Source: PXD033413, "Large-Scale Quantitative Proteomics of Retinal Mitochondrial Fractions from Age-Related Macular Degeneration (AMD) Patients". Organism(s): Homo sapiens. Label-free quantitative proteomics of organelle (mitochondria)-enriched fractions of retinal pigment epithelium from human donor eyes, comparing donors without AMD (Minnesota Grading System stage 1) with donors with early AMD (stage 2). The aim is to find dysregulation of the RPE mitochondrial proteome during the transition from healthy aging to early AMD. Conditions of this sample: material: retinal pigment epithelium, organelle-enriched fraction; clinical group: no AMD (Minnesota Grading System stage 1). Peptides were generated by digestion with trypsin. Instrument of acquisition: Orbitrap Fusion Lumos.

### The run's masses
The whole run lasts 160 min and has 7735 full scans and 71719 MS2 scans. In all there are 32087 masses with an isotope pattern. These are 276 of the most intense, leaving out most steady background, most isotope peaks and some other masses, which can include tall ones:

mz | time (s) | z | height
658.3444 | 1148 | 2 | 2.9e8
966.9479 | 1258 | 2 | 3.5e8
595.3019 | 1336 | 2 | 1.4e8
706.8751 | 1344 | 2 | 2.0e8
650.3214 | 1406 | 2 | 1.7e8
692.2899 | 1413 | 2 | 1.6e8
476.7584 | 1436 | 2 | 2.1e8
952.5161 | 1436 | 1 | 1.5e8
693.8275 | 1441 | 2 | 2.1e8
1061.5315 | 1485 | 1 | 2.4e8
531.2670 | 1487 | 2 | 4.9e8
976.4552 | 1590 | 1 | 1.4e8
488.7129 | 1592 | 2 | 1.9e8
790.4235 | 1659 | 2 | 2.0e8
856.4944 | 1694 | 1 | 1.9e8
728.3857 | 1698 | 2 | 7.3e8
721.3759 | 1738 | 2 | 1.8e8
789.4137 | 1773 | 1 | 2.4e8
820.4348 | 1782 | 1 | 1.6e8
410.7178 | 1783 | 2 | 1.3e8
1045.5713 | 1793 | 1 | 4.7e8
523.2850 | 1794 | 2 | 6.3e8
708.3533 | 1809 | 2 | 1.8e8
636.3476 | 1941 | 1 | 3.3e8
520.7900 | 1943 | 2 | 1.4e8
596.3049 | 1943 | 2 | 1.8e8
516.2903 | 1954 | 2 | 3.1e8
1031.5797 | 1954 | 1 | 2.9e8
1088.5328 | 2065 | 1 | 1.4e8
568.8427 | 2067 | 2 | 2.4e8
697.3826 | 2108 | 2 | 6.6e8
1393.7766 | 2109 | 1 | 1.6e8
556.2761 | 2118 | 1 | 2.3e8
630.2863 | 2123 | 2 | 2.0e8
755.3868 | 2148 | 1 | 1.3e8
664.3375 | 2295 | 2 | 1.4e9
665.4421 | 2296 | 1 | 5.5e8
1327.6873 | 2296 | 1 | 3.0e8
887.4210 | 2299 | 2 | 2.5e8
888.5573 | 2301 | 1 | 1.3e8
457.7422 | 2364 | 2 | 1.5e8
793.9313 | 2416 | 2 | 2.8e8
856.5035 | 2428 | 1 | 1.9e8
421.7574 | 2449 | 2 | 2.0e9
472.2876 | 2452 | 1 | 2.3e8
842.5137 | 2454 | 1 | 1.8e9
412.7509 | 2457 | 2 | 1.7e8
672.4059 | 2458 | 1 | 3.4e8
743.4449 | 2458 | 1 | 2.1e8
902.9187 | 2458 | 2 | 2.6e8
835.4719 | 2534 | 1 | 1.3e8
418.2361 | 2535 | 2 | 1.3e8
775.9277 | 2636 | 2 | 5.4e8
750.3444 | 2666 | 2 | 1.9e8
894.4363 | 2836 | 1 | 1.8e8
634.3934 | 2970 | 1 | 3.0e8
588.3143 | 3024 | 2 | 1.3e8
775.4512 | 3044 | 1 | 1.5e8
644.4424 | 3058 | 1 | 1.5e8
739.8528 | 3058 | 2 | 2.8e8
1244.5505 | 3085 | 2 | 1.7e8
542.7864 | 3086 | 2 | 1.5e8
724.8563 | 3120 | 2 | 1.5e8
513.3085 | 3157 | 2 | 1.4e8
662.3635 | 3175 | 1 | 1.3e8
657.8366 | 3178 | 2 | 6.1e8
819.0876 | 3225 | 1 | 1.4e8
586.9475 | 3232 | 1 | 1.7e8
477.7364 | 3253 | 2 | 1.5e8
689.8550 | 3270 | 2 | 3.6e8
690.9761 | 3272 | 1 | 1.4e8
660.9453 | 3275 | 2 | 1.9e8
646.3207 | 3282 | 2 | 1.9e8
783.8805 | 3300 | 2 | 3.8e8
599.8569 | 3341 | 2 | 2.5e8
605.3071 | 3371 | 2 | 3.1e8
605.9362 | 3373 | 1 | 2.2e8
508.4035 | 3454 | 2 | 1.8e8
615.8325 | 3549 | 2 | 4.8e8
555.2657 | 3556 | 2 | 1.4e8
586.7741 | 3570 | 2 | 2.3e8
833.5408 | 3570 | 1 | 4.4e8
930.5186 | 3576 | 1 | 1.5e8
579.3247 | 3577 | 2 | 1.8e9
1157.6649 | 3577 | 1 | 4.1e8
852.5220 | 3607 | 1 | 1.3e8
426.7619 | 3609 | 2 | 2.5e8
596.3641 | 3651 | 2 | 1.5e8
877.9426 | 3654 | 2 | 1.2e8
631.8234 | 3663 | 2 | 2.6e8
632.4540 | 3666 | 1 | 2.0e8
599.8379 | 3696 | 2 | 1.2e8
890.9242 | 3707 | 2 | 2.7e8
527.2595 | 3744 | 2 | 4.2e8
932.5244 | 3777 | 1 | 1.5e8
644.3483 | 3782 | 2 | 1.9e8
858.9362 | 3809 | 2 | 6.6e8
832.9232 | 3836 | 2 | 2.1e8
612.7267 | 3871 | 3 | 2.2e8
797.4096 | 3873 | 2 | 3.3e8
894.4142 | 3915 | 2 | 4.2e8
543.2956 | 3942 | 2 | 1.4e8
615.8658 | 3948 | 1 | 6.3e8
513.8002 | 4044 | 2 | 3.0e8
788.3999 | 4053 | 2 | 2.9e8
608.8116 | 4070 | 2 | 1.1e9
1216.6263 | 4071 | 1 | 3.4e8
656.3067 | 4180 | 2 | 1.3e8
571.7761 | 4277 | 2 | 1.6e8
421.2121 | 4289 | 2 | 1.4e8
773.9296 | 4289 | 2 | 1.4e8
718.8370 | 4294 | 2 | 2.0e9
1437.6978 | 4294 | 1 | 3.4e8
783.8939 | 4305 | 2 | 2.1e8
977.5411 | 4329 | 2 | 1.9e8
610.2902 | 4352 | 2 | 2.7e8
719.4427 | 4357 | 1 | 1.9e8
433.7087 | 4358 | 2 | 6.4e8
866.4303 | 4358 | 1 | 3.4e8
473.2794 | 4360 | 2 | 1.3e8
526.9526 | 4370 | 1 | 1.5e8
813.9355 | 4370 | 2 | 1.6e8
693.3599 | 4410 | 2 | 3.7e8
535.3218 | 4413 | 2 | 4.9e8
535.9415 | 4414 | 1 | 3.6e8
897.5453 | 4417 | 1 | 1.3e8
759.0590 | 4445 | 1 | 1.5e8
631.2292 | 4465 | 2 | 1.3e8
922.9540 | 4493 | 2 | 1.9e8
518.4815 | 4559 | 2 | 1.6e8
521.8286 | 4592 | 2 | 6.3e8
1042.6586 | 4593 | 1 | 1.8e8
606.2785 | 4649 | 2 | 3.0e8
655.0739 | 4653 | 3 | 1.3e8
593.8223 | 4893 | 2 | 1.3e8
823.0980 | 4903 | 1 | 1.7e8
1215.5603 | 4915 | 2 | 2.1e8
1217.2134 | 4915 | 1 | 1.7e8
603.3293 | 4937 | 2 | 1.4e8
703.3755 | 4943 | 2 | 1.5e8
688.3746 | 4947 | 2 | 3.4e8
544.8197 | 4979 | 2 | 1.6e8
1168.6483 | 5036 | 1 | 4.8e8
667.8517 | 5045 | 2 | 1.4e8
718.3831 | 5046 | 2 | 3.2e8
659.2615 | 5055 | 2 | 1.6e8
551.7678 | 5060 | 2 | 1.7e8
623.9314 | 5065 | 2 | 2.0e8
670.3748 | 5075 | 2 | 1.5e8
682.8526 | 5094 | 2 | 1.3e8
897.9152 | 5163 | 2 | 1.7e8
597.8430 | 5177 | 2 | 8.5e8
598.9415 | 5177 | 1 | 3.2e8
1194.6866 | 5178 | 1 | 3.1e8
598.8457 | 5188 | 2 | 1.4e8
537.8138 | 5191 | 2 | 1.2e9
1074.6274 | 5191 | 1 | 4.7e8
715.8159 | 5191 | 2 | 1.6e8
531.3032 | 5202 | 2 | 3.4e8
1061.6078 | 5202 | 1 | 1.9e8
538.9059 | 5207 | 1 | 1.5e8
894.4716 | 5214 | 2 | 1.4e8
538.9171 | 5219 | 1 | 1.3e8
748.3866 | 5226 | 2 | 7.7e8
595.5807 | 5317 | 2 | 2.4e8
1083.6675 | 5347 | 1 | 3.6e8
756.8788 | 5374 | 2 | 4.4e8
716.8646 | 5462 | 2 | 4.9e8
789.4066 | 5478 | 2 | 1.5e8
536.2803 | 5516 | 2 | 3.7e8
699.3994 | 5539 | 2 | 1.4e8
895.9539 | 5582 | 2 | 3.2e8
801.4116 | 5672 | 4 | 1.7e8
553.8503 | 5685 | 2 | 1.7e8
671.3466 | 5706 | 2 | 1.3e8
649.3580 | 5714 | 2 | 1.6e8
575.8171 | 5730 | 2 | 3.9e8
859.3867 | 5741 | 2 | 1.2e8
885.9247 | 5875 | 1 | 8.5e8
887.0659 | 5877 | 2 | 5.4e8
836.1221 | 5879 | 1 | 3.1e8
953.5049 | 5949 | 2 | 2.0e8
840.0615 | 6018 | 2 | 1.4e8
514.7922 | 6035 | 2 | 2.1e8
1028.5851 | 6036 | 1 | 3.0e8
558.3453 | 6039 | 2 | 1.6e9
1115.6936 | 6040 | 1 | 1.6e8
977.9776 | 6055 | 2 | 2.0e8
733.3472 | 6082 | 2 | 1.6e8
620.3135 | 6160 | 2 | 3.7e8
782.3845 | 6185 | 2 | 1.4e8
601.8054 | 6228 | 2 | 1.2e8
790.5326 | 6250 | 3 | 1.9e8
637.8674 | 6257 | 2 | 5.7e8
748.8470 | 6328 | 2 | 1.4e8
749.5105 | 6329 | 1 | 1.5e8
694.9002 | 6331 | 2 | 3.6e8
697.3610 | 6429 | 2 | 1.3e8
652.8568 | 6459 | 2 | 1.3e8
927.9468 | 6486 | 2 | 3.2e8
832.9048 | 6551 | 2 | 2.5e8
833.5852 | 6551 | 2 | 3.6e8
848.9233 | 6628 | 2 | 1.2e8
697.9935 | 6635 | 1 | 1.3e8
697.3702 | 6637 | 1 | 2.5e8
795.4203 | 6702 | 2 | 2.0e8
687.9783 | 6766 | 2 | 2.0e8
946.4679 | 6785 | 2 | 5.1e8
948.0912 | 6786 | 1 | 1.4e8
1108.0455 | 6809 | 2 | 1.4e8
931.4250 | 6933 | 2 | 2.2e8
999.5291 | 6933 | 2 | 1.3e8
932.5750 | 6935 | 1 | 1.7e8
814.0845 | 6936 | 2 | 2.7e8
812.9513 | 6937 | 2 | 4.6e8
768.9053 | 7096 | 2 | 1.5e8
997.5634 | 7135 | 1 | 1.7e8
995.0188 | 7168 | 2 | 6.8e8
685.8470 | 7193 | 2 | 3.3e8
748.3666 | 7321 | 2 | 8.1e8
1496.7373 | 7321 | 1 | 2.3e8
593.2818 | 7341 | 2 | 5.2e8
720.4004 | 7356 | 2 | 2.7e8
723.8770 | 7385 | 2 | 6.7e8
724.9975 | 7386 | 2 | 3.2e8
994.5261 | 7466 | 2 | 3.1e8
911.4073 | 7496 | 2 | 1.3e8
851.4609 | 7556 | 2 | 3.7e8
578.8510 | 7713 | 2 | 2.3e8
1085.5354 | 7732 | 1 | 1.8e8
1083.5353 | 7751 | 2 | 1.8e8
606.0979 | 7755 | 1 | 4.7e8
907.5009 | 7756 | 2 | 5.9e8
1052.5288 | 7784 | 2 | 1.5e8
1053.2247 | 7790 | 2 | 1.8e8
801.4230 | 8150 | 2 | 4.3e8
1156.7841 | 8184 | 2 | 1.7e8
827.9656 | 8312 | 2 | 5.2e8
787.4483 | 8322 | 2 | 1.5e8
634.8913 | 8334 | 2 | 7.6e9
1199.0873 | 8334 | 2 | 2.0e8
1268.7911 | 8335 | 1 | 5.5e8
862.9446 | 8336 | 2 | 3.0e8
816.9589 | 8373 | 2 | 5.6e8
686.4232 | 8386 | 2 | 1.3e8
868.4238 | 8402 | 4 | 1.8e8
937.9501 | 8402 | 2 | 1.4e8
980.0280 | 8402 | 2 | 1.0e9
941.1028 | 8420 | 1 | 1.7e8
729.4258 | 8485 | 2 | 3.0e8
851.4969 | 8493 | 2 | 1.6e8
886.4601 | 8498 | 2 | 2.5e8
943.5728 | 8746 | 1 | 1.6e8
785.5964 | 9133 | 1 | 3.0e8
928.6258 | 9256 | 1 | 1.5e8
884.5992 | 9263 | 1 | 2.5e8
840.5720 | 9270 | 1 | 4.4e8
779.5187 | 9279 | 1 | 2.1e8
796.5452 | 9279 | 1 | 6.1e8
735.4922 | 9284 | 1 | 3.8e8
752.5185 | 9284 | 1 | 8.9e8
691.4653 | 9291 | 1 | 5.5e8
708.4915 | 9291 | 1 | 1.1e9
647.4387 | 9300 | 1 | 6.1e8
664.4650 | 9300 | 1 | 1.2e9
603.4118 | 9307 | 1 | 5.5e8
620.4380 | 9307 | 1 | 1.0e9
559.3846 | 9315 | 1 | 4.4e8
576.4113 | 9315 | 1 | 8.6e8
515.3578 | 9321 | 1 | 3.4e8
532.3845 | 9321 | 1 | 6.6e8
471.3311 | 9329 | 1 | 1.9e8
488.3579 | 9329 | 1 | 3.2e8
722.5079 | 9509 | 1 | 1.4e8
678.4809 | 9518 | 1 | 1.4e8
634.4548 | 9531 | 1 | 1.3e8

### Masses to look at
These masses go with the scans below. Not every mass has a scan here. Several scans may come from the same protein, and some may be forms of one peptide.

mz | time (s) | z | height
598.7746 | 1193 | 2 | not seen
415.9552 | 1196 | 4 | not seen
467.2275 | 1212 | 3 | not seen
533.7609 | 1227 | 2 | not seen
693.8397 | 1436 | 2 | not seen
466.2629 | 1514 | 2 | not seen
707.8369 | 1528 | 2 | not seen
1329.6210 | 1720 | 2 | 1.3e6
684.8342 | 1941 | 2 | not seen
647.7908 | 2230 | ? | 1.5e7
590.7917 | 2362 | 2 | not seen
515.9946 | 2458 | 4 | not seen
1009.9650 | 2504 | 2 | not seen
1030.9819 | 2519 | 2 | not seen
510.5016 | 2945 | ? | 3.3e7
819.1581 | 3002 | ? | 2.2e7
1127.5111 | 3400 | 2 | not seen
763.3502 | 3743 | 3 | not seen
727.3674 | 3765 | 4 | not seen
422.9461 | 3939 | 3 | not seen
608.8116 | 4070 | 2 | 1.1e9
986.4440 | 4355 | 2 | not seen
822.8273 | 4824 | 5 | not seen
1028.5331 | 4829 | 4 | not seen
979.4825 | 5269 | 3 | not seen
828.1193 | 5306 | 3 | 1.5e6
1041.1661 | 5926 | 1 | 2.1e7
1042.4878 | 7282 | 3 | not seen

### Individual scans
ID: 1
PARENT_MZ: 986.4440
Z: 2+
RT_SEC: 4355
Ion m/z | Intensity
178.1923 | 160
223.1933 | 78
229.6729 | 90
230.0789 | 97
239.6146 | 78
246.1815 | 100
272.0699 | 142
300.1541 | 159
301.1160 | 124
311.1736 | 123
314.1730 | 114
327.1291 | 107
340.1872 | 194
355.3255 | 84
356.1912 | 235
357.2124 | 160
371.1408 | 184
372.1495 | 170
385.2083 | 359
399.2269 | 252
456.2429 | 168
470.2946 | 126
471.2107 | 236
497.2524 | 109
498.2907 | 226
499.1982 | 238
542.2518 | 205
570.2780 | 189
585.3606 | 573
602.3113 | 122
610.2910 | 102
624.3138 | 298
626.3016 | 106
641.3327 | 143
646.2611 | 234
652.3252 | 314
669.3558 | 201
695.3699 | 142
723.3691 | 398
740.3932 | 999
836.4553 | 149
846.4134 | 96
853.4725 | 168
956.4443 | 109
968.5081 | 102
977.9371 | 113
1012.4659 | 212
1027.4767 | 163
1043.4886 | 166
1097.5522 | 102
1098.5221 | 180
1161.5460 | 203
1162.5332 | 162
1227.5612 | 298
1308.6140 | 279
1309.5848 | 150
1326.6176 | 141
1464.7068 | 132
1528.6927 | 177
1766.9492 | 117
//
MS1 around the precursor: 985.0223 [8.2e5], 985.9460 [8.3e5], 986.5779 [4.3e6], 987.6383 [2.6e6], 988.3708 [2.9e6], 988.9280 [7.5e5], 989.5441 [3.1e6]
Proposed peptide: [-17.0265]-QC[+57.0215]VQFVEAAAHESEQQK [very high, 99%]
Explained peaks: 272.0699 is b2 | 371.1408 is b3 | 499.1982 is b4 | 646.2611 is b5 | 956.4443 is y8 | 977.9371 is precursor-NH3++ | 1027.4767 is y9 | 1098.5221 is y10 | 1227.5612 is y11 | 1308.6140 is y12-H2O | 1309.5848 is y12-NH3 | 1326.6176 is y12

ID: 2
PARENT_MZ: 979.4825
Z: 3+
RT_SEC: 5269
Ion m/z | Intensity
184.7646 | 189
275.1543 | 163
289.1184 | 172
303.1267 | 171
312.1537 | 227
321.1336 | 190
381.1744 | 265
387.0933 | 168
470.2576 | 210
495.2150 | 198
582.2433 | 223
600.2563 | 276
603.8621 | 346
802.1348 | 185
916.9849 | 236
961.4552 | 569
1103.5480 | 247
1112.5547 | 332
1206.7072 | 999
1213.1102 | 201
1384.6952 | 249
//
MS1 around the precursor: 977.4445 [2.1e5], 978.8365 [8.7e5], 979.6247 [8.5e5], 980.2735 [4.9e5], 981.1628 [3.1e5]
Proposed peptide: [-17.0265]-QVTSNSLSGTQEDGLDDPRLEKLWHK [low, 60%] or anything else [low, 40%]
Explained peaks: 312.1537 is b3 | 381.1744 is b4-H2O | 470.2576 is y3 | 495.2150 is b5-H2O | 582.2433 is b6-H2O | 600.2563 is b6 | 603.8621 is y9++ | 916.9849 is y15-H2O++ | 1103.5480 is y19-H2O++ | 1112.5547 is y19++ | 1206.7072 is y9

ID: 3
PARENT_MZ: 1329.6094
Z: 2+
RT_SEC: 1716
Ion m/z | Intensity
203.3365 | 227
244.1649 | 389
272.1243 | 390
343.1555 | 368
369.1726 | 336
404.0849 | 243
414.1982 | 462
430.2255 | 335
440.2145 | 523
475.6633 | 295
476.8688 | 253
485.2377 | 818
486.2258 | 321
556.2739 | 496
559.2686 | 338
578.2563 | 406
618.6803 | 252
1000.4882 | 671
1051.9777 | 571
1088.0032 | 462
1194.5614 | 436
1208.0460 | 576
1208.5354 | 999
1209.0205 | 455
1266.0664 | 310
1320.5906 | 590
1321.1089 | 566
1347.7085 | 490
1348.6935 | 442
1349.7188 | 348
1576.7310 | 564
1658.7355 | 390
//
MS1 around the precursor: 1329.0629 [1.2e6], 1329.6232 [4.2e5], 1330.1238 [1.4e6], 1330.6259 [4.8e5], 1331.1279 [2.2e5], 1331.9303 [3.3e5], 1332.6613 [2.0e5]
Proposed peptide: AAEAAAAPAESAAPAAGEEPSKEEGEPK and a sodium ion in place of a proton (+21.982 Da), position not fixed by the fragments [low, 40%] or anything else [low, 60%]
Explained peaks: 244.1649 is y2 | 272.1243 is b3 | 343.1555 is b4 | 414.1982 is b5 | 430.2255 is y4 | 485.2377 is b6 | 556.2739 is b7 | 559.2686 is y5 | 1000.4882 is y9 | 1051.9777 is y21++ | 1208.0460 is b26++ | 1320.5906 is precursor-H2O++ | 1321.1089 is precursor-NH3++ | 1576.7310 is y15 | 1658.7355 is b19

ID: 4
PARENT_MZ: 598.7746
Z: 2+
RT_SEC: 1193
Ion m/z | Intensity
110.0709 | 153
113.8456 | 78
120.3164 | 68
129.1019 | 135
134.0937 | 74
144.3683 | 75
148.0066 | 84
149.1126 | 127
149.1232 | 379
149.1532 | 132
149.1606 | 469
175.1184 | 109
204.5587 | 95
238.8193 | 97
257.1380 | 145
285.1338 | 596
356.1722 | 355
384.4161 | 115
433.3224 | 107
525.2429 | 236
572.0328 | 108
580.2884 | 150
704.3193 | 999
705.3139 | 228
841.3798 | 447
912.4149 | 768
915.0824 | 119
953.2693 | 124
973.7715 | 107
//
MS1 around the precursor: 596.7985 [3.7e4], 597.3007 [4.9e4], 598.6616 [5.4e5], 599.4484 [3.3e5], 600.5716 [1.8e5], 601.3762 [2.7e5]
Proposed peptide: FHAHPESSER [very high, 99%]
Explained peaks: 110.0709 is H immonium | 175.1184 is y1 | 257.1380 is a2 | 285.1338 is b2 | 356.1722 is b3 | 525.2429 is y9++ | 704.3193 is y6 | 841.3798 is y7 | 912.4149 is y8

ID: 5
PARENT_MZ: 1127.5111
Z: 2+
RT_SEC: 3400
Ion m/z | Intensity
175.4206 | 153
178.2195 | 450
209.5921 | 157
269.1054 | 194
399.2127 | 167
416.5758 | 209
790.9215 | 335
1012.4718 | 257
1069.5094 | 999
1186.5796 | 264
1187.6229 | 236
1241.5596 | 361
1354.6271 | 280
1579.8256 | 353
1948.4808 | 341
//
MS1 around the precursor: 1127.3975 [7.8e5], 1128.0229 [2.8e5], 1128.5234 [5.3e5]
Proposed peptide: HMSSSQELLGDGPPGPSSPMSR [low, 60%] or anything else [low, 40%]
Explained peaks: 269.1054 is b2 | 1012.4718 is y10 | 1069.5094 is y11 | 1241.5596 is y13 | 1354.6271 is y14

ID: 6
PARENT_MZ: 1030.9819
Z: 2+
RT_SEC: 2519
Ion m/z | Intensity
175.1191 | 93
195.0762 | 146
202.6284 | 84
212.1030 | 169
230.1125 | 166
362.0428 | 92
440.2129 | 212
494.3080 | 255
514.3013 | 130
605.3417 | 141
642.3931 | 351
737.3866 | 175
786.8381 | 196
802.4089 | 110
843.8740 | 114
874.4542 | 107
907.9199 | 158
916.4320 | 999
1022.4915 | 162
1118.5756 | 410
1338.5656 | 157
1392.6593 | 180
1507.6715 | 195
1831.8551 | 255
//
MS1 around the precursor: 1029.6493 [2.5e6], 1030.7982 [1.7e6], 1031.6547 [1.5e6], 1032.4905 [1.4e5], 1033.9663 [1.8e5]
Proposed peptide: TQPNLDNC[+57.0215]PFHDQPHLK [high, 90%]
Explained peaks: 212.1030 is b2-H2O | 230.1125 is b2 | 440.2129 is PNLD internal | 494.3080 is y4 | 605.3417 is y5-NH3 | 737.3866 is y6 | 874.4542 is y7 | 907.9199 is y15-NH3++ | 916.4320 is y15++ | 1118.5756 is y9 | 1392.6593 is y11 | 1507.6715 is y12 | 1831.8551 is y15

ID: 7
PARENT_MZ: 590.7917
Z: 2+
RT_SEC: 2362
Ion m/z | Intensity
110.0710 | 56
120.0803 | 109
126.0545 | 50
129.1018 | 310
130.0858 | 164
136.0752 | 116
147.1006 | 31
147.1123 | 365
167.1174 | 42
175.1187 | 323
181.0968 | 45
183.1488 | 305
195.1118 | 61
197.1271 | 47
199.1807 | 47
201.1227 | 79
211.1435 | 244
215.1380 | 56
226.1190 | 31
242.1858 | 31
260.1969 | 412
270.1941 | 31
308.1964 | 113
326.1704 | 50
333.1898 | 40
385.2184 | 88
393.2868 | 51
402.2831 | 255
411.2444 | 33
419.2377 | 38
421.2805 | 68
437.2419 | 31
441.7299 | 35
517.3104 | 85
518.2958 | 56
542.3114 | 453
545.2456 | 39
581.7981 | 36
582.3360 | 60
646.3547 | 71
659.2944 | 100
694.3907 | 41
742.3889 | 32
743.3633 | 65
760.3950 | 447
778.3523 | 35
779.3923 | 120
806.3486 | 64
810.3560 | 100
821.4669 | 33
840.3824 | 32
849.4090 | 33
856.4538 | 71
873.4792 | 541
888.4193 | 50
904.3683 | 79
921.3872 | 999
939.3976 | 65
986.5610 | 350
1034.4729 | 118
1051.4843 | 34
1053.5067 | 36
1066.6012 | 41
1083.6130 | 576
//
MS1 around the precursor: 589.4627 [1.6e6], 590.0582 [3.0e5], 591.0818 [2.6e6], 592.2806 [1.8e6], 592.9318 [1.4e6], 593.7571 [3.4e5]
Proposed peptide: RLDC[+57.0215]NFDIK [very high, 99%]
Explained peaks: 120.0803 is F immonium | 129.1018 is y1-H2O | 130.0858 is y1-NH3 | 147.1123 is y1 | 242.1858 is y2-H2O | 260.1969 is y2 | 270.1941 is b2 | 385.2184 is b3 | 545.2456 is b4 | 659.2944 is b5 | 778.3523 is y6-H2O | 806.3486 is b6 | 904.3683 is b7-NH3 | 921.3872 is b7 | 1034.4729 is b8

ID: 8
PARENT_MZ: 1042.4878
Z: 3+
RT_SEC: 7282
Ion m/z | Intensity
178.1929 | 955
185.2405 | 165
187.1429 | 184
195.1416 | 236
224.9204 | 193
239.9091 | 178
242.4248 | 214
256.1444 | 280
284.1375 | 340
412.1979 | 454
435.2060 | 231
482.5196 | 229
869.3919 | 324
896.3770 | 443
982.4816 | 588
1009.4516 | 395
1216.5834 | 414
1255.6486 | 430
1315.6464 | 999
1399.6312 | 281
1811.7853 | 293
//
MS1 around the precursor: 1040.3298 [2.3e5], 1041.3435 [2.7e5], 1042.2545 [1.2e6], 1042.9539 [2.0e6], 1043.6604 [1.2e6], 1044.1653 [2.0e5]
Proposed peptide: KAFC[+57.0215]SFQIYAVPWQGTMTLSKSTC[+57.0215]QDA [high, 90%]
Explained peaks: 256.1444 is PW-CO internal | 284.1375 is PW internal | 412.1979 is PWQ internal | 435.2060 is b7++ | 869.3919 is b7 | 896.3770 is y8 | 982.4816 is b8 | 1009.4516 is y9 | 1216.5834 is b10 | 1315.6464 is b11 | 1399.6312 is y13

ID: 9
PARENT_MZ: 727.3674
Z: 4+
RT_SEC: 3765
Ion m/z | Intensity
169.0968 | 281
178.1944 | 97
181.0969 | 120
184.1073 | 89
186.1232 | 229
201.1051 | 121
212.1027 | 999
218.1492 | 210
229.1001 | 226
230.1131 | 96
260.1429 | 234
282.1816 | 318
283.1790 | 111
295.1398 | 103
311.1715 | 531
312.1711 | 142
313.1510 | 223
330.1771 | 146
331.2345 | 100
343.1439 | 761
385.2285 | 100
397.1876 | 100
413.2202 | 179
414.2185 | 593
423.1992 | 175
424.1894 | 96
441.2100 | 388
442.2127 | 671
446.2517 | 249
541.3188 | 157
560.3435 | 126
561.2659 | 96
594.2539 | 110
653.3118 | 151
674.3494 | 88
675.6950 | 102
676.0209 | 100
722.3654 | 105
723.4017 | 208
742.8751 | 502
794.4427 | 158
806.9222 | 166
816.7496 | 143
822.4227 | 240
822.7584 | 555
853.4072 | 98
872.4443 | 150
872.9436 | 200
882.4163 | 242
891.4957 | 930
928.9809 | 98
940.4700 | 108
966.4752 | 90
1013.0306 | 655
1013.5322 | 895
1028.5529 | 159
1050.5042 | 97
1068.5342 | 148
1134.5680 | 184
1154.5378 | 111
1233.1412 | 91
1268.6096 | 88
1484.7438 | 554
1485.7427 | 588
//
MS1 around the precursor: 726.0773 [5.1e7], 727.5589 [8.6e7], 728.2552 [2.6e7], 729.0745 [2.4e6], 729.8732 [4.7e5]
Proposed peptide: MPNVPNTQPAIMKPTEEHPAYTQIAK [very high, 99%]
Explained peaks: 169.0968 is PA internal | 184.1073 is PN-CO internal | 201.1051 is a2 | 212.1027 is PN internal | 218.1492 is y2 | 229.1001 is b2 | 230.1131 is TQ internal | 260.1429 is MK internal | 282.1816 is PAI internal | 295.1398 is PNT-H2O internal | 311.1715 is PNV internal | 313.1510 is PNT internal | 331.2345 is y3 | 343.1439 is b3 | 413.2202 is PAIM internal | 414.2185 is a4 | 441.2100 is PNTQ internal | 442.2127 is b4 | 446.2517 is y8++ | 541.3188 is PAIMK internal | 560.3435 is y5 | 561.2659 is PAYTQ internal | 594.2539 is PTEEH internal | 653.3118 is b6 | 674.3494 is PAYTQI internal | 675.6950 is y18+++ | 723.4017 is y6 | 742.8751 is y13++ | 794.4427 is y7 | 806.9222 is y14++ | 822.4227 is y22+++ | 822.7584 is y22+++ isotope | 872.4443 is y15++ | 872.9436 is y15++ isotope | 882.4163 is b8 | 891.4957 is y8 | 928.9809 is y16++ | 1013.0306 is y18++ | 1013.5322 is y18++ isotope | 1028.5529 is y9 | 1050.5042 is b10 | 1233.1412 is y22++ | 1484.7438 is y13 | 1485.7427 is y13 isotope

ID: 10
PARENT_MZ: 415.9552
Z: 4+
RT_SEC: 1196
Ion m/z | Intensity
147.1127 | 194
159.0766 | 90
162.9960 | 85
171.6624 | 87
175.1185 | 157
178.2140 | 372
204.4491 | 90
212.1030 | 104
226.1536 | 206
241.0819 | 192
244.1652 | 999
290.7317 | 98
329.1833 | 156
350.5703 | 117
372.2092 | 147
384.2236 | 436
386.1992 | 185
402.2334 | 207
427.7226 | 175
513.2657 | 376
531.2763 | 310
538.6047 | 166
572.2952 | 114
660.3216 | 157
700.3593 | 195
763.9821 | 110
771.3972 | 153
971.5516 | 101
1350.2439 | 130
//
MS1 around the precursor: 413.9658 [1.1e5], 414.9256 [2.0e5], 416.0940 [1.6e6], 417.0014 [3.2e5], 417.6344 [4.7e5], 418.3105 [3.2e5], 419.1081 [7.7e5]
Proposed peptide: DKKAEGAATEEEGTPK [very high, 99%]
Explained peaks: 147.1127 is y1 | 159.0766 is GT internal | 226.1536 is y2-H2O | 244.1652 is y2 | 329.1833 is KAE internal | 384.2236 is y4-H2O | 386.1992 is b8++ | 402.2334 is y4 | 427.7226 is b9-H2O++ | 513.2657 is y5-H2O | 531.2763 is y5 | 660.3216 is y6 | 700.3593 is b7 | 771.3972 is b8

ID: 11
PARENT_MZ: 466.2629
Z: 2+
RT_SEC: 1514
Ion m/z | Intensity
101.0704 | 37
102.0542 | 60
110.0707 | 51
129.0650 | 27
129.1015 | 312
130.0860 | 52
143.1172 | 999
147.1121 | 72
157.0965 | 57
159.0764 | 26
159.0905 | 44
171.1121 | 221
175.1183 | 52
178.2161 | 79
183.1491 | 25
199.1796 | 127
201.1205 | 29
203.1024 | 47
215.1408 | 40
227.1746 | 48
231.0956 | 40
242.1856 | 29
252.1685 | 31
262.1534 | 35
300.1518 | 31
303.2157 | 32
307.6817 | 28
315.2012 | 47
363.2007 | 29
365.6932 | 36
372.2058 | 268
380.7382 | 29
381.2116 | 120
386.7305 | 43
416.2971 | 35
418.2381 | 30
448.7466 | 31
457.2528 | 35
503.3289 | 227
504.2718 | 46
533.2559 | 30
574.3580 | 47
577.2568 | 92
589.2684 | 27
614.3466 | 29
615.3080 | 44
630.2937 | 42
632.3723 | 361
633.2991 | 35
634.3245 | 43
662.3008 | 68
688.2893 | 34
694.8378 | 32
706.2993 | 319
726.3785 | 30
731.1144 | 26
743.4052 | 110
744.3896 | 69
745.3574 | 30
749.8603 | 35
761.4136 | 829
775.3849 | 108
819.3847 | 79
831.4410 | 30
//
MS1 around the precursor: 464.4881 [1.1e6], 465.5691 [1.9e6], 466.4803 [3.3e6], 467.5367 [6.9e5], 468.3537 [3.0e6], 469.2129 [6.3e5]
Proposed peptide: GIEESLRK [high, 90%]
Explained peaks: 102.0542 is E immonium | 129.1015 is y1-H2O | 130.0860 is y1-NH3 | 143.1172 is a2 | 147.1121 is y1 | 171.1121 is b2 | 252.1685 is y4++ | 300.1518 is b3 | 303.2157 is y2 | 307.6817 is y5-H2O++ | 372.2058 is y6-H2O++ | 381.2116 is y6++ | 416.2971 is y3 | 457.2528 is precursor-H2O++ | 503.3289 is y4 | 632.3723 is y5 | 743.4052 is y6-H2O | 744.3896 is y6-NH3 | 761.4136 is y6

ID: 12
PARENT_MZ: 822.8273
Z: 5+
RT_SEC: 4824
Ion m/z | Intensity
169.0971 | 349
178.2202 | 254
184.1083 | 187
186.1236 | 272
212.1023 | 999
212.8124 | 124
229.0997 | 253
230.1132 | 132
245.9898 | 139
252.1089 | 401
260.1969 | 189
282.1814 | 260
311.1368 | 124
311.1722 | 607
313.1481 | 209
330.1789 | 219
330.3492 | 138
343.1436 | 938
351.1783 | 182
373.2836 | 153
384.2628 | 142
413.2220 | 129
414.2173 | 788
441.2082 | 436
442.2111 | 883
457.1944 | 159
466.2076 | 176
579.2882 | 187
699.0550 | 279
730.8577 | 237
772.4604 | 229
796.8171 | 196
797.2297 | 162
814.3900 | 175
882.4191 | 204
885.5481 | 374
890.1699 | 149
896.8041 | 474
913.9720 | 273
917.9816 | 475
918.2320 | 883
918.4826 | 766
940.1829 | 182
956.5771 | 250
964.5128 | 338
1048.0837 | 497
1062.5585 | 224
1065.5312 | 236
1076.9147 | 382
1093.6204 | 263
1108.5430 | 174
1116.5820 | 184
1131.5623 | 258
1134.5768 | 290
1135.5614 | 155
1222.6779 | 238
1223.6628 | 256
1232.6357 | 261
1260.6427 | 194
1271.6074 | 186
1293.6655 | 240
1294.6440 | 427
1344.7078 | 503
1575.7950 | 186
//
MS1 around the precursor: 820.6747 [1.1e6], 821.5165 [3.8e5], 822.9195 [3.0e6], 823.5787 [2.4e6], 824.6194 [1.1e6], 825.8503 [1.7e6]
Against scan 9, this peptide measures about 1203.66 Da heavier. The peaks in common include that scan's b2, b3, b4 and b8. Shifted by that mass, divided by the ion's charge: that scan's y8++ to 1048.0837 (y19++ here), y13++ to 1344.7078 (y24++ here), y18+++ to 1076.9147 (y29+++ here), y22+++ to 1223.6628 (y33+++ here).
Proposed peptide: MPNVPNTQPAIMKPTEEHPAYTQIAKEHALAQAELLK [high, 90%]
Explained peaks: 229.0997 is b2 | 260.1969 is y2 | 282.1814 is PAI internal | 311.1722 is PNV internal | 343.1436 is b3 | 373.2836 is y3 | 413.2220 is PAIM internal | 414.2173 is a4 | 441.2082 is PNTQ internal | 442.2111 is b4 | 457.1944 is PTEE internal | 699.0550 is y19+++ | 772.4604 is y7 | 882.4191 is b8 | 885.5481 is y8 | 896.8041 is y24+++ | 956.5771 is y9 | 1048.0837 is y19++ | 1076.9147 is y29+++ | 1093.6204 is y10 | 1222.6779 is y11 | 1223.6628 is y33+++ | 1294.6440 is b12 | 1344.7078 is y24++
Further peaks fit a co-eluting peptide: GGHVDLTMLGAMQVSK, charge 2, m/z 822.41; its peaks: 252.1089 is b3 | 351.1783 is b4 | 466.2076 is b5 | 579.2882 is b6

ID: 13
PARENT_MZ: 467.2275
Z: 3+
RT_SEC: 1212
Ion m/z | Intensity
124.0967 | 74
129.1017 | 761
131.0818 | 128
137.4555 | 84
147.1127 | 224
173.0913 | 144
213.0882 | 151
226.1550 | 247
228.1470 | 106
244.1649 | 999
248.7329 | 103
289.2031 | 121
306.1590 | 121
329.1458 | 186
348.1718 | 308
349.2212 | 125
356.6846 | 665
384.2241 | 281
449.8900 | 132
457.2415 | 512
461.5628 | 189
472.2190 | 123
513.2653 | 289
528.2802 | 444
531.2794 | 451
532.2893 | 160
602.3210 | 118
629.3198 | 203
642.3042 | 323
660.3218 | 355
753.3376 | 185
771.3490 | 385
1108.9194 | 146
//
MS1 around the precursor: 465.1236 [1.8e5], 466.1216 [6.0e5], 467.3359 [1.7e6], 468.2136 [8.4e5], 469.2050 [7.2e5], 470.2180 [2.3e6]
Proposed peptide: no peptide assigned

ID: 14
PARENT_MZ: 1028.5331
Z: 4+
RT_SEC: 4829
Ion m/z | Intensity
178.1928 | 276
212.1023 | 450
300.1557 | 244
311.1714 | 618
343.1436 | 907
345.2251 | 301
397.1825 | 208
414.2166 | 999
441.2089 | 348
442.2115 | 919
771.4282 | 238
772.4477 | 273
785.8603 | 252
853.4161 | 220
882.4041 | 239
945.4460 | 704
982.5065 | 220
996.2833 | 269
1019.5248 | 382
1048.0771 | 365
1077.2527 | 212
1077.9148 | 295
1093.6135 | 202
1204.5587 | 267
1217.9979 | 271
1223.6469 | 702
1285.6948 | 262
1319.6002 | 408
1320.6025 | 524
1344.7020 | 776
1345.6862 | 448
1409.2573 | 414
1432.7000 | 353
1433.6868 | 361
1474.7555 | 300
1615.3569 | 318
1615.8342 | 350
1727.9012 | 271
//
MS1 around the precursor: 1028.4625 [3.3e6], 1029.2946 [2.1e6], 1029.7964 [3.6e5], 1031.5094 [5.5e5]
Proposed peptide: MPNVPNTQPAIMKPTEEHPAYTQIAKEHALAQAELLK via the M+1 peak [low, 60%] or anything else [low, 40%]
Explained peaks: 311.1714 is PNV internal | 343.1436 is b3 | 414.2166 is a4 | 441.2089 is PNTQ internal | 442.2115 is b4 | 772.4477 is y7 | 882.4041 is b8 | 1048.0771 is y19++ | 1223.6469 is y33+++ | 1344.7020 is y24++

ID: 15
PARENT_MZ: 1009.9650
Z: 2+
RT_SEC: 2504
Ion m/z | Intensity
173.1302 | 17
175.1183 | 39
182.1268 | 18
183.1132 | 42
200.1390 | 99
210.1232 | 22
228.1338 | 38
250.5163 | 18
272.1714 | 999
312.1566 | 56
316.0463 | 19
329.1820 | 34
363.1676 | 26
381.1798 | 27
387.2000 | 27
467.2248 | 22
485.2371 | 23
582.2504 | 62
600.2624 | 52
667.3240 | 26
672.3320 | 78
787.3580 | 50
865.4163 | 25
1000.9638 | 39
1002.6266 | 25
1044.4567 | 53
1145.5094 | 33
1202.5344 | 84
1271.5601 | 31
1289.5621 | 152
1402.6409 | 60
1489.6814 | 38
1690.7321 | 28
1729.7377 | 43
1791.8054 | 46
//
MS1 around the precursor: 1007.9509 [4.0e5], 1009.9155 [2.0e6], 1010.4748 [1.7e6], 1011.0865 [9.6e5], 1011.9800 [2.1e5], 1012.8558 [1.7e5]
Proposed peptide: QVTSNSLSGTQEDGLDDPR [very high, 99%]
Explained peaks: 175.1183 is y1 | 200.1390 is a2 | 210.1232 is b2-H2O | 228.1338 is b2 | 272.1714 is y2 | 312.1566 is b3-NH3 | 329.1820 is b3 | 387.2000 is y3 | 600.2624 is b6-NH3 | 672.3320 is y6 | 787.3580 is y7 | 1000.9638 is precursor-H2O++ | 1044.4567 is y9 | 1145.5094 is y10 | 1202.5344 is y11 | 1271.5601 is y12-H2O | 1289.5621 is y12 | 1402.6409 is y13 | 1489.6814 is y14 | 1690.7321 is y16 | 1729.7377 is b17-H2O | 1791.8054 is y17

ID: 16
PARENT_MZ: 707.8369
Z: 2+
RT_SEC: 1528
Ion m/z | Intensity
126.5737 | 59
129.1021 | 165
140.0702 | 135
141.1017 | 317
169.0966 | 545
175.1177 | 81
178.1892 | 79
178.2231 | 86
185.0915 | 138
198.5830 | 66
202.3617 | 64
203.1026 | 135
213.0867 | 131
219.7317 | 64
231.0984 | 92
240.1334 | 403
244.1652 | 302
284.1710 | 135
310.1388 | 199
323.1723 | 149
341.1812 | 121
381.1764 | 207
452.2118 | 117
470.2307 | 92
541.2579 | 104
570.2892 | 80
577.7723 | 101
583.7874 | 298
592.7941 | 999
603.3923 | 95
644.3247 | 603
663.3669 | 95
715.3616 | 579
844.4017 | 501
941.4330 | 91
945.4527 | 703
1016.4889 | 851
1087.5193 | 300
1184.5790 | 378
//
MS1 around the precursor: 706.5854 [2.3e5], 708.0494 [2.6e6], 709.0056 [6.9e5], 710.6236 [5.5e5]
Proposed peptide: ETPAATEAPS[+27.9949]STPK [low, 40%] or ETPAATEAPSS[+27.9949]TPK [low, 40%] or ETPAATEAPSST[+27.9949]PK [very low, 10%]
Explained peaks for the leading candidate: 129.1021 is y1-H2O | 141.1017 is PA-CO internal | 169.0966 is PA internal | 203.1026 is a2 | 213.0867 is b2-H2O | 231.0984 is b2 | 240.1334 is PAA internal | 244.1652 is y2 | 310.1388 is b3-H2O | 341.1812 is TPAA internal | 381.1764 is b4-H2O | 452.2118 is b5-H2O | 541.2579 is PAATEA internal | 583.7874 is y12-H2O++ | 592.7941 is y12++ | 644.3247 is y6 | 715.3616 is y7 | 844.4017 is y8 | 945.4527 is y9 | 1016.4889 is y10 | 1087.5193 is y11 | 1184.5790 is y12

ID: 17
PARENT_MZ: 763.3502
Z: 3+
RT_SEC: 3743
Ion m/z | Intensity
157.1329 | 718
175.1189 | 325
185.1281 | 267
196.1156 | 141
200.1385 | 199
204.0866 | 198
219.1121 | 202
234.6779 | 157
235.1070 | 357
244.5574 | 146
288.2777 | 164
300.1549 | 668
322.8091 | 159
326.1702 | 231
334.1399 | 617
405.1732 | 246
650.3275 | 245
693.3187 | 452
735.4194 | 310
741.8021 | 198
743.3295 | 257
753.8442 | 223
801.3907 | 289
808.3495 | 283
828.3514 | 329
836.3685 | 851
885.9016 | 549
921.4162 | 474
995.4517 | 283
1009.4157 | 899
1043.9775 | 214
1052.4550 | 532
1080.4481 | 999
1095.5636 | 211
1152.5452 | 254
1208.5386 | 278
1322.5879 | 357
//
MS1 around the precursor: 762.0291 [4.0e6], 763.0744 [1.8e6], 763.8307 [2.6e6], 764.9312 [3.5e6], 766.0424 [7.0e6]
Proposed peptide: ALDFAVGEYNKASNDMYHSR [very high, 99%]
Explained peaks: 157.1329 is a2 | 175.1189 is y1 | 185.1281 is b2 | 200.1385 is KA internal | 219.1121 is FA internal | 300.1549 is b3 | 334.1399 is DFA internal | 693.3187 is y5 | 743.3295 is y12++ | 808.3495 is y6 | 836.3685 is y14++ | 885.9016 is y15++ | 921.4162 is y16++ | 1009.4157 is y8 | 1052.4550 is y18++ | 1080.4481 is y9 | 1208.5386 is y10 | 1322.5879 is y11

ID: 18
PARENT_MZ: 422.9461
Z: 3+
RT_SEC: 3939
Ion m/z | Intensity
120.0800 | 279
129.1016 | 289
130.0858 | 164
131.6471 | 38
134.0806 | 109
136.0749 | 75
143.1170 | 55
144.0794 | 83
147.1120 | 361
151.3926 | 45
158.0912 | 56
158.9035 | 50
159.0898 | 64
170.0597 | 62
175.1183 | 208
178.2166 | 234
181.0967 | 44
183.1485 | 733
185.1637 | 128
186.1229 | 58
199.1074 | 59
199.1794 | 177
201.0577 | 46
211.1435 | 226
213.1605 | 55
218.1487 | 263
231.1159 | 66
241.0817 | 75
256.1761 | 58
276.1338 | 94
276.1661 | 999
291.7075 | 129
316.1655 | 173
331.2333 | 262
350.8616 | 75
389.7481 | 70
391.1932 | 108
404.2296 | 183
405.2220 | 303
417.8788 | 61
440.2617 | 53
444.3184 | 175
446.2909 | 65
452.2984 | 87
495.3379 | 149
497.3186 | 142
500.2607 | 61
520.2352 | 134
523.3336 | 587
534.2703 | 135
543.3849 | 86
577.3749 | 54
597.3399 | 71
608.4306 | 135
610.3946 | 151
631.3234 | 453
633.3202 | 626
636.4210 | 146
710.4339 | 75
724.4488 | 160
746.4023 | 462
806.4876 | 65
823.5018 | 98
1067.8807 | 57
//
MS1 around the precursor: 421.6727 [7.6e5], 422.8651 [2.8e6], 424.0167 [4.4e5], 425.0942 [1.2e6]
Proposed peptide: LIRNLNVILAK [very high, 99%]
Explained peaks: 129.1016 is y1-H2O | 130.0858 is y1-NH3 | 147.1120 is y1 | 199.1794 is a2 | 218.1487 is y2 | 331.2333 is y3 | 444.3184 is y4 | 497.3186 is b4 | 543.3849 is y5 | 577.3749 is y10++ | 610.3946 is b5 | 724.4488 is b6 | 806.4876 is b7-NH3 | 823.5018 is b7

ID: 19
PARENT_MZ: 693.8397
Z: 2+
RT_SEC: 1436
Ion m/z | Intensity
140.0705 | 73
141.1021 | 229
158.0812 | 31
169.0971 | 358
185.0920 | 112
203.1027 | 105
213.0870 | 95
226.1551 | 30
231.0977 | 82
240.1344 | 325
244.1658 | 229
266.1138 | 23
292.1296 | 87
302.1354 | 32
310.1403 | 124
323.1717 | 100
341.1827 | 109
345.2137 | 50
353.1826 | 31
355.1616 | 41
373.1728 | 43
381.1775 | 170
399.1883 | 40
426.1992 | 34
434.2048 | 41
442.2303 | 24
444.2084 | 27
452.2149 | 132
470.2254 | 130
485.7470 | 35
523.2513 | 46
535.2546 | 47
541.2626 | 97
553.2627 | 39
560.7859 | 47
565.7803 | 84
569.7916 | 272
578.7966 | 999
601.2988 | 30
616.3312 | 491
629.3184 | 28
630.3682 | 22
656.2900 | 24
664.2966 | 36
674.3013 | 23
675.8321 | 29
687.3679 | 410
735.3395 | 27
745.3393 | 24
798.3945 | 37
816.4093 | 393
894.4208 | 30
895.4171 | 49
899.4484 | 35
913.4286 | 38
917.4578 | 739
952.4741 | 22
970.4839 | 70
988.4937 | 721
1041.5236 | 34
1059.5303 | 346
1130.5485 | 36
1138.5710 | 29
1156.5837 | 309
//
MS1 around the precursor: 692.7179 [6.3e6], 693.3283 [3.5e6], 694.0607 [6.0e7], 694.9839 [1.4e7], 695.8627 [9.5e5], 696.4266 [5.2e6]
Proposed peptide: ETPAATEAPSSTPK [very high, 99%]
Explained peaks: 141.1021 is PA-CO internal | 169.0971 is PA internal | 185.0920 is PS internal | 203.1027 is a2 | 213.0870 is b2-H2O | 226.1551 is y2-H2O | 231.0977 is b2 | 240.1344 is PAA internal | 244.1658 is y2 | 302.1354 is ATE internal | 310.1403 is b3-H2O | 341.1827 is TPAA internal | 345.2137 is y3 | 373.1728 is AATE internal | 381.1775 is b4-H2O | 399.1883 is b4 | 442.2303 is a5 | 452.2149 is b5-H2O | 470.2254 is b5 | 485.7470 is y10-H2O++ | 541.2626 is PAATEA internal | 553.2627 is b6-H2O | 569.7916 is y12-H2O++ | 578.7966 is y12++ | 616.3312 is y6 | 629.3184 is y13++ | 687.3679 is y7 | 798.3945 is y8-H2O | 816.4093 is y8 | 899.4484 is y9-H2O | 917.4578 is y9 | 970.4839 is y10-H2O | 988.4937 is y10 | 1041.5236 is y11-H2O | 1059.5303 is y11 | 1138.5710 is y12-H2O | 1156.5837 is y12

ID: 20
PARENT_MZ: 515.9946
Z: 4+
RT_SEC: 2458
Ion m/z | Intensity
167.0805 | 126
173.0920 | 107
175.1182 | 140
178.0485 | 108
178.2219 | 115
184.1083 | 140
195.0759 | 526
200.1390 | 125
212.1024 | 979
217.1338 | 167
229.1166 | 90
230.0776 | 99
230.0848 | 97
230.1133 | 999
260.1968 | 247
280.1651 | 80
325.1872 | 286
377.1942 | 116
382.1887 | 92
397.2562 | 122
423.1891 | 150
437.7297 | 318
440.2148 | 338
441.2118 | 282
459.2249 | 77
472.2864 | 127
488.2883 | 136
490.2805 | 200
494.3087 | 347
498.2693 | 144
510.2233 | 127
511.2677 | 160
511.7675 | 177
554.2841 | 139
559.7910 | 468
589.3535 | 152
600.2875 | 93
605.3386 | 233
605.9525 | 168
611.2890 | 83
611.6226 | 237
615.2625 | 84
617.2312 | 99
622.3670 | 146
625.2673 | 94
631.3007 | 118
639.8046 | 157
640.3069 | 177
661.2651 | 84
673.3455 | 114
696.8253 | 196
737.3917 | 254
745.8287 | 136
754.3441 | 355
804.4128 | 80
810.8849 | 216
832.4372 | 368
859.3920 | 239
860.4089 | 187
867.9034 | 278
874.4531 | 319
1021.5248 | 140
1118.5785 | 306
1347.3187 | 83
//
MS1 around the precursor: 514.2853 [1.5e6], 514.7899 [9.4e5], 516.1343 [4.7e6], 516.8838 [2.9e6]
The same neutral mass as scan 6, at another charge. Shared peaks include that scan's b2, y4, y6, y7 and y9.
Proposed peptide: TQPNLDNC[+57.0215]PFHDQPHLK [very high, 99%]
Explained peaks: 212.1024 is b2-H2O | 229.1166 is LD internal | 230.0776 is DN internal | 230.1133 is b2 | 260.1968 is y2 | 325.1872 is PNL internal | 382.1887 is PFH internal | 397.2562 is y3 | 437.7297 is y7++ | 440.2148 is PNLD internal | 441.2118 is b4 | 494.3087 is y4 | 511.2677 is y8++ | 511.7675 is y8++ isotope | 559.7910 is y9++ | 605.3386 is y5-NH3 | 611.2890 is y15+++ | 622.3670 is y5 | 631.3007 is y10-NH3++ | 639.8046 is y10++ | 640.3069 is y10++ isotope | 696.8253 is y11++ | 737.3917 is y6 | 745.8287 is y12-NH3++ | 754.3441 is y12++ | 810.8849 is y13++ | 859.3920 is y14-NH3++ | 867.9034 is y14++ | 874.4531 is y7 | 1021.5248 is y8 | 1118.5785 is y9

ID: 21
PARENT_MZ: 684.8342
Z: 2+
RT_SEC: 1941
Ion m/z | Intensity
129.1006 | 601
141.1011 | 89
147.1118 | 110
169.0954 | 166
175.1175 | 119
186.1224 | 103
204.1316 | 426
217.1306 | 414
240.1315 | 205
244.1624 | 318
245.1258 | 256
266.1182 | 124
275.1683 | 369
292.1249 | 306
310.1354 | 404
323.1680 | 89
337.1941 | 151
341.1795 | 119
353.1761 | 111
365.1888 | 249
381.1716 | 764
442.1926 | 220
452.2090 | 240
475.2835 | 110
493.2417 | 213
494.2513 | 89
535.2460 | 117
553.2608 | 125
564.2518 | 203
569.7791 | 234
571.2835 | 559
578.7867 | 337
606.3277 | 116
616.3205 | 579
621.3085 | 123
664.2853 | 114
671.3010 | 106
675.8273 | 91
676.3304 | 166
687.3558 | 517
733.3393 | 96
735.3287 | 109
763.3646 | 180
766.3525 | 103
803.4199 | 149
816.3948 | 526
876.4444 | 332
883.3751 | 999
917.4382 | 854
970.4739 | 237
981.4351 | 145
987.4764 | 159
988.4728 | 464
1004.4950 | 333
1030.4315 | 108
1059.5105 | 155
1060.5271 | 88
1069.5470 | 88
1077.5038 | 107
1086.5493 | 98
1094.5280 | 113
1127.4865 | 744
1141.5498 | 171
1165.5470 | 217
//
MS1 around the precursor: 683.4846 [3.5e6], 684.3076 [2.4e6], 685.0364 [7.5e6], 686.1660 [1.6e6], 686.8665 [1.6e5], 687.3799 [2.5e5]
Relative to scan 19, this peptide measures about 18.01 Da lighter. The peaks in common include that scan's y2, y6, y7, y8, y9, y10, y11 and y12++. Shifted by that mass: scan 19's b4 to 381.1716, b5 to 452.2090.
Proposed peptide: [-18.0106]-ETPAATEAPSSTPK [moderate, 75%] or anything else [very low, 25%]
Explained peaks: 129.1006 is y1-H2O | 147.1118 is y1 | 240.1315 is PAA internal | 244.1624 is y2 | 292.1249 is b3-H2O | 310.1354 is b3 | 341.1795 is TPAA internal | 353.1761 is a4 | 381.1716 is b4 | 452.2090 is b5 | 535.2460 is b6-H2O | 553.2608 is b6 | 569.7791 is y12-H2O++ | 578.7867 is y12++ | 616.3205 is y6 | 664.2853 is b7-H2O | 675.8273 is precursor-H2O++ | 687.3558 is y7 | 735.3287 is b8-H2O | 816.3948 is y8 | 917.4382 is y9 | 970.4739 is y10-H2O | 988.4728 is y10 | 1059.5105 is y11

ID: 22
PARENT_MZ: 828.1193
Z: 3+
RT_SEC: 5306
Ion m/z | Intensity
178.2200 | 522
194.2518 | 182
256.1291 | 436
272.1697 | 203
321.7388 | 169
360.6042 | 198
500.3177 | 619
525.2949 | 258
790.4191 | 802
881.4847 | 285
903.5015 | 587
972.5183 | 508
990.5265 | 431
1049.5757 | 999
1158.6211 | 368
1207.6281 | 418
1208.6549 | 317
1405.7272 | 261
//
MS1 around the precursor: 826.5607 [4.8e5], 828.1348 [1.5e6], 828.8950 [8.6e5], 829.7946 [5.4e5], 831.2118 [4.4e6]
Proposed peptide: [+42.0106]-AAPRPSPAISVSVSAPAFYAPQKK [high, 90%]
Explained peaks: 256.1291 is SPA internal | 500.3177 is y4 | 525.2949 is y9++ | 790.4191 is b8 | 881.4847 is y7 | 903.5015 is b9 | 972.5183 is b10-H2O | 990.5265 is b10 | 1049.5757 is y9 | 1158.6211 is b12-H2O

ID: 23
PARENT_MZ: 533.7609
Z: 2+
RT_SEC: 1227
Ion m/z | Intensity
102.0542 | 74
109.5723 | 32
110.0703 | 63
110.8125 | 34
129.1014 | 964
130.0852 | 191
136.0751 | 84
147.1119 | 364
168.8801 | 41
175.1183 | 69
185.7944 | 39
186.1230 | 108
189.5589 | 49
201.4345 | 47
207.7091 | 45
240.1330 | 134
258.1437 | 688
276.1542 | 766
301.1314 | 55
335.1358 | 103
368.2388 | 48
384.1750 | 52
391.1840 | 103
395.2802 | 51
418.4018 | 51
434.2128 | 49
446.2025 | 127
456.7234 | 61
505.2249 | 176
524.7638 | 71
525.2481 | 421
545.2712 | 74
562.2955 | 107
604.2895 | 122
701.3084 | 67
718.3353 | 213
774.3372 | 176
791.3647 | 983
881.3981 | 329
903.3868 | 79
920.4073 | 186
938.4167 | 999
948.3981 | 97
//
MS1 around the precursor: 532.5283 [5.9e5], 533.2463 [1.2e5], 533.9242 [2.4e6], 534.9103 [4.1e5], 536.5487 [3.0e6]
Proposed peptide: KGYNVNDEK [very high, 99%]
Explained peaks: 102.0542 is E immonium | 129.1014 is y1-H2O | 130.0852 is y1-NH3 | 136.0751 is Y immonium | 147.1119 is y1 | 186.1230 is b2 | 258.1437 is y2-H2O | 276.1542 is y2 | 335.1358 is GYN internal | 391.1840 is y3 | 446.2025 is b4-NH3 | 505.2249 is y4 | 525.2481 is precursor-NH3++ | 545.2712 is b5-NH3 | 562.2955 is b5 | 604.2895 is y5 | 701.3084 is y6-NH3 | 718.3353 is y6 | 774.3372 is b7-NH3 | 791.3647 is b7 | 881.3981 is y7 | 903.3868 is b8-NH3 | 920.4073 is b8 | 938.4167 is y8

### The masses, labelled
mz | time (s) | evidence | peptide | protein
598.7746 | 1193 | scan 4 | FHAHPESSER | PDE4DIP
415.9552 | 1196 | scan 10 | DKKAEGAATEEEGTPK | BASP1
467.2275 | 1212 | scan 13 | no label | -
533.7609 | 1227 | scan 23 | KGYNVNDEK | BASP1
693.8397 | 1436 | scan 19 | ETPAATEAPSSTPK | BASP1
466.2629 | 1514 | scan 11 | GIEESLRK | -
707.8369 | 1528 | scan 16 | ETPAATEAPS[+27.9949]STPK (site uncertain) | BASP1
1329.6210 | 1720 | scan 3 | AAEAAAAPAESAAPAAGEEPSKEEGEPK and a sodium ion in place of a proton (+21.982 Da), position not fixed by the fragments (only a guess) | BASP1, if the peptide is right
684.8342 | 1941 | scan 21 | [-18.0106]-ETPAATEAPSSTPK (uncertain) | BASP1, if the peptide is right
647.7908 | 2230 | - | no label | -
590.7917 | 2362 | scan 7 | RLDC[+57.0215]NFDIK | RNF13
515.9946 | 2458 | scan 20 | TQPNLDNC[+57.0215]PFHDQPHLK | CST3
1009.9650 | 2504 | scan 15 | QVTSNSLSGTQEDGLDDPR | LRPAP1
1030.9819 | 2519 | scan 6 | TQPNLDNC[+57.0215]PFHDQPHLK | CST3
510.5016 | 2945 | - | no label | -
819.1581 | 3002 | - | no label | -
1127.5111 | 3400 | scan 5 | HMSSSQELLGDGPPGPSSPMSR (uncertain) | CASKIN1, if the peptide is right
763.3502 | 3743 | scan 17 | ALDFAVGEYNKASNDMYHSR | CST3
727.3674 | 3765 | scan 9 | MPNVPNTQPAIMKPTEEHPAYTQIAK | SCAMP1
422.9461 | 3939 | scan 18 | LIRNLNVILAK | LRPAP1
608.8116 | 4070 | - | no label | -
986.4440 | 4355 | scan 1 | [-17.0265]-QC[+57.0215]VQFVEAAAHESEQQK | PDE4DIP
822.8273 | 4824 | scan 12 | MPNVPNTQPAIMKPTEEHPAYTQIAKEHALAQAELLK | SCAMP1
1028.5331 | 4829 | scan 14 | MPNVPNTQPAIMKPTEEHPAYTQIAKEHALAQAELLK via the M+1 peak (uncertain) | SCAMP1, if the peptide is right
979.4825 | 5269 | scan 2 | [-17.0265]-QVTSNSLSGTQEDGLDDPRLEKLWHK (uncertain) | LRPAP1, if the peptide is right
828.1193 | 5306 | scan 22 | [+42.0106]-AAPRPSPAISVSVSAPAFYAPQKK | ZYX
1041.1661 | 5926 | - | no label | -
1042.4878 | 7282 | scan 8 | KAFC[+57.0215]SFQIYAVPWQGTMTLSKSTC[+57.0215]QDA | CST3

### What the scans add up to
- Scans 1 and 4: 2 peptides of Myomegalin (PDE4DIP, Q5VU43). These scans cover residues 374-390 and 890-899 of its 2346 residues.
- Scans 6, 8, 17 and 20: 3 peptides of Cystatin-C (CST3, P01034). These scans cover residues 52-71, 102-118 and 120-146 of its 146 residues.
- Scans 9 and 12: 2 peptides of Secretory carrier-associated membrane protein 1 (SCAMP1, O15126). These scans cover residues 53-89 of its 338 residues. Scan 14 may belong here too.
- Scans 10, 16, 19 and 23: 3 peptides of Brain acid soluble protein 1 (BASP1, P80723). These scans cover residues 10-18, 23-38 and 185-198 of its 227 residues. Scans 3 and 21 may belong here too.
- Scans 15 and 18: 2 peptides of Alpha-2-macroglobulin receptor-associated protein (LRPAP1, P30533). These scans cover residues 111-121 and 132-150 of its 357 residues. Scan 2 may belong here too.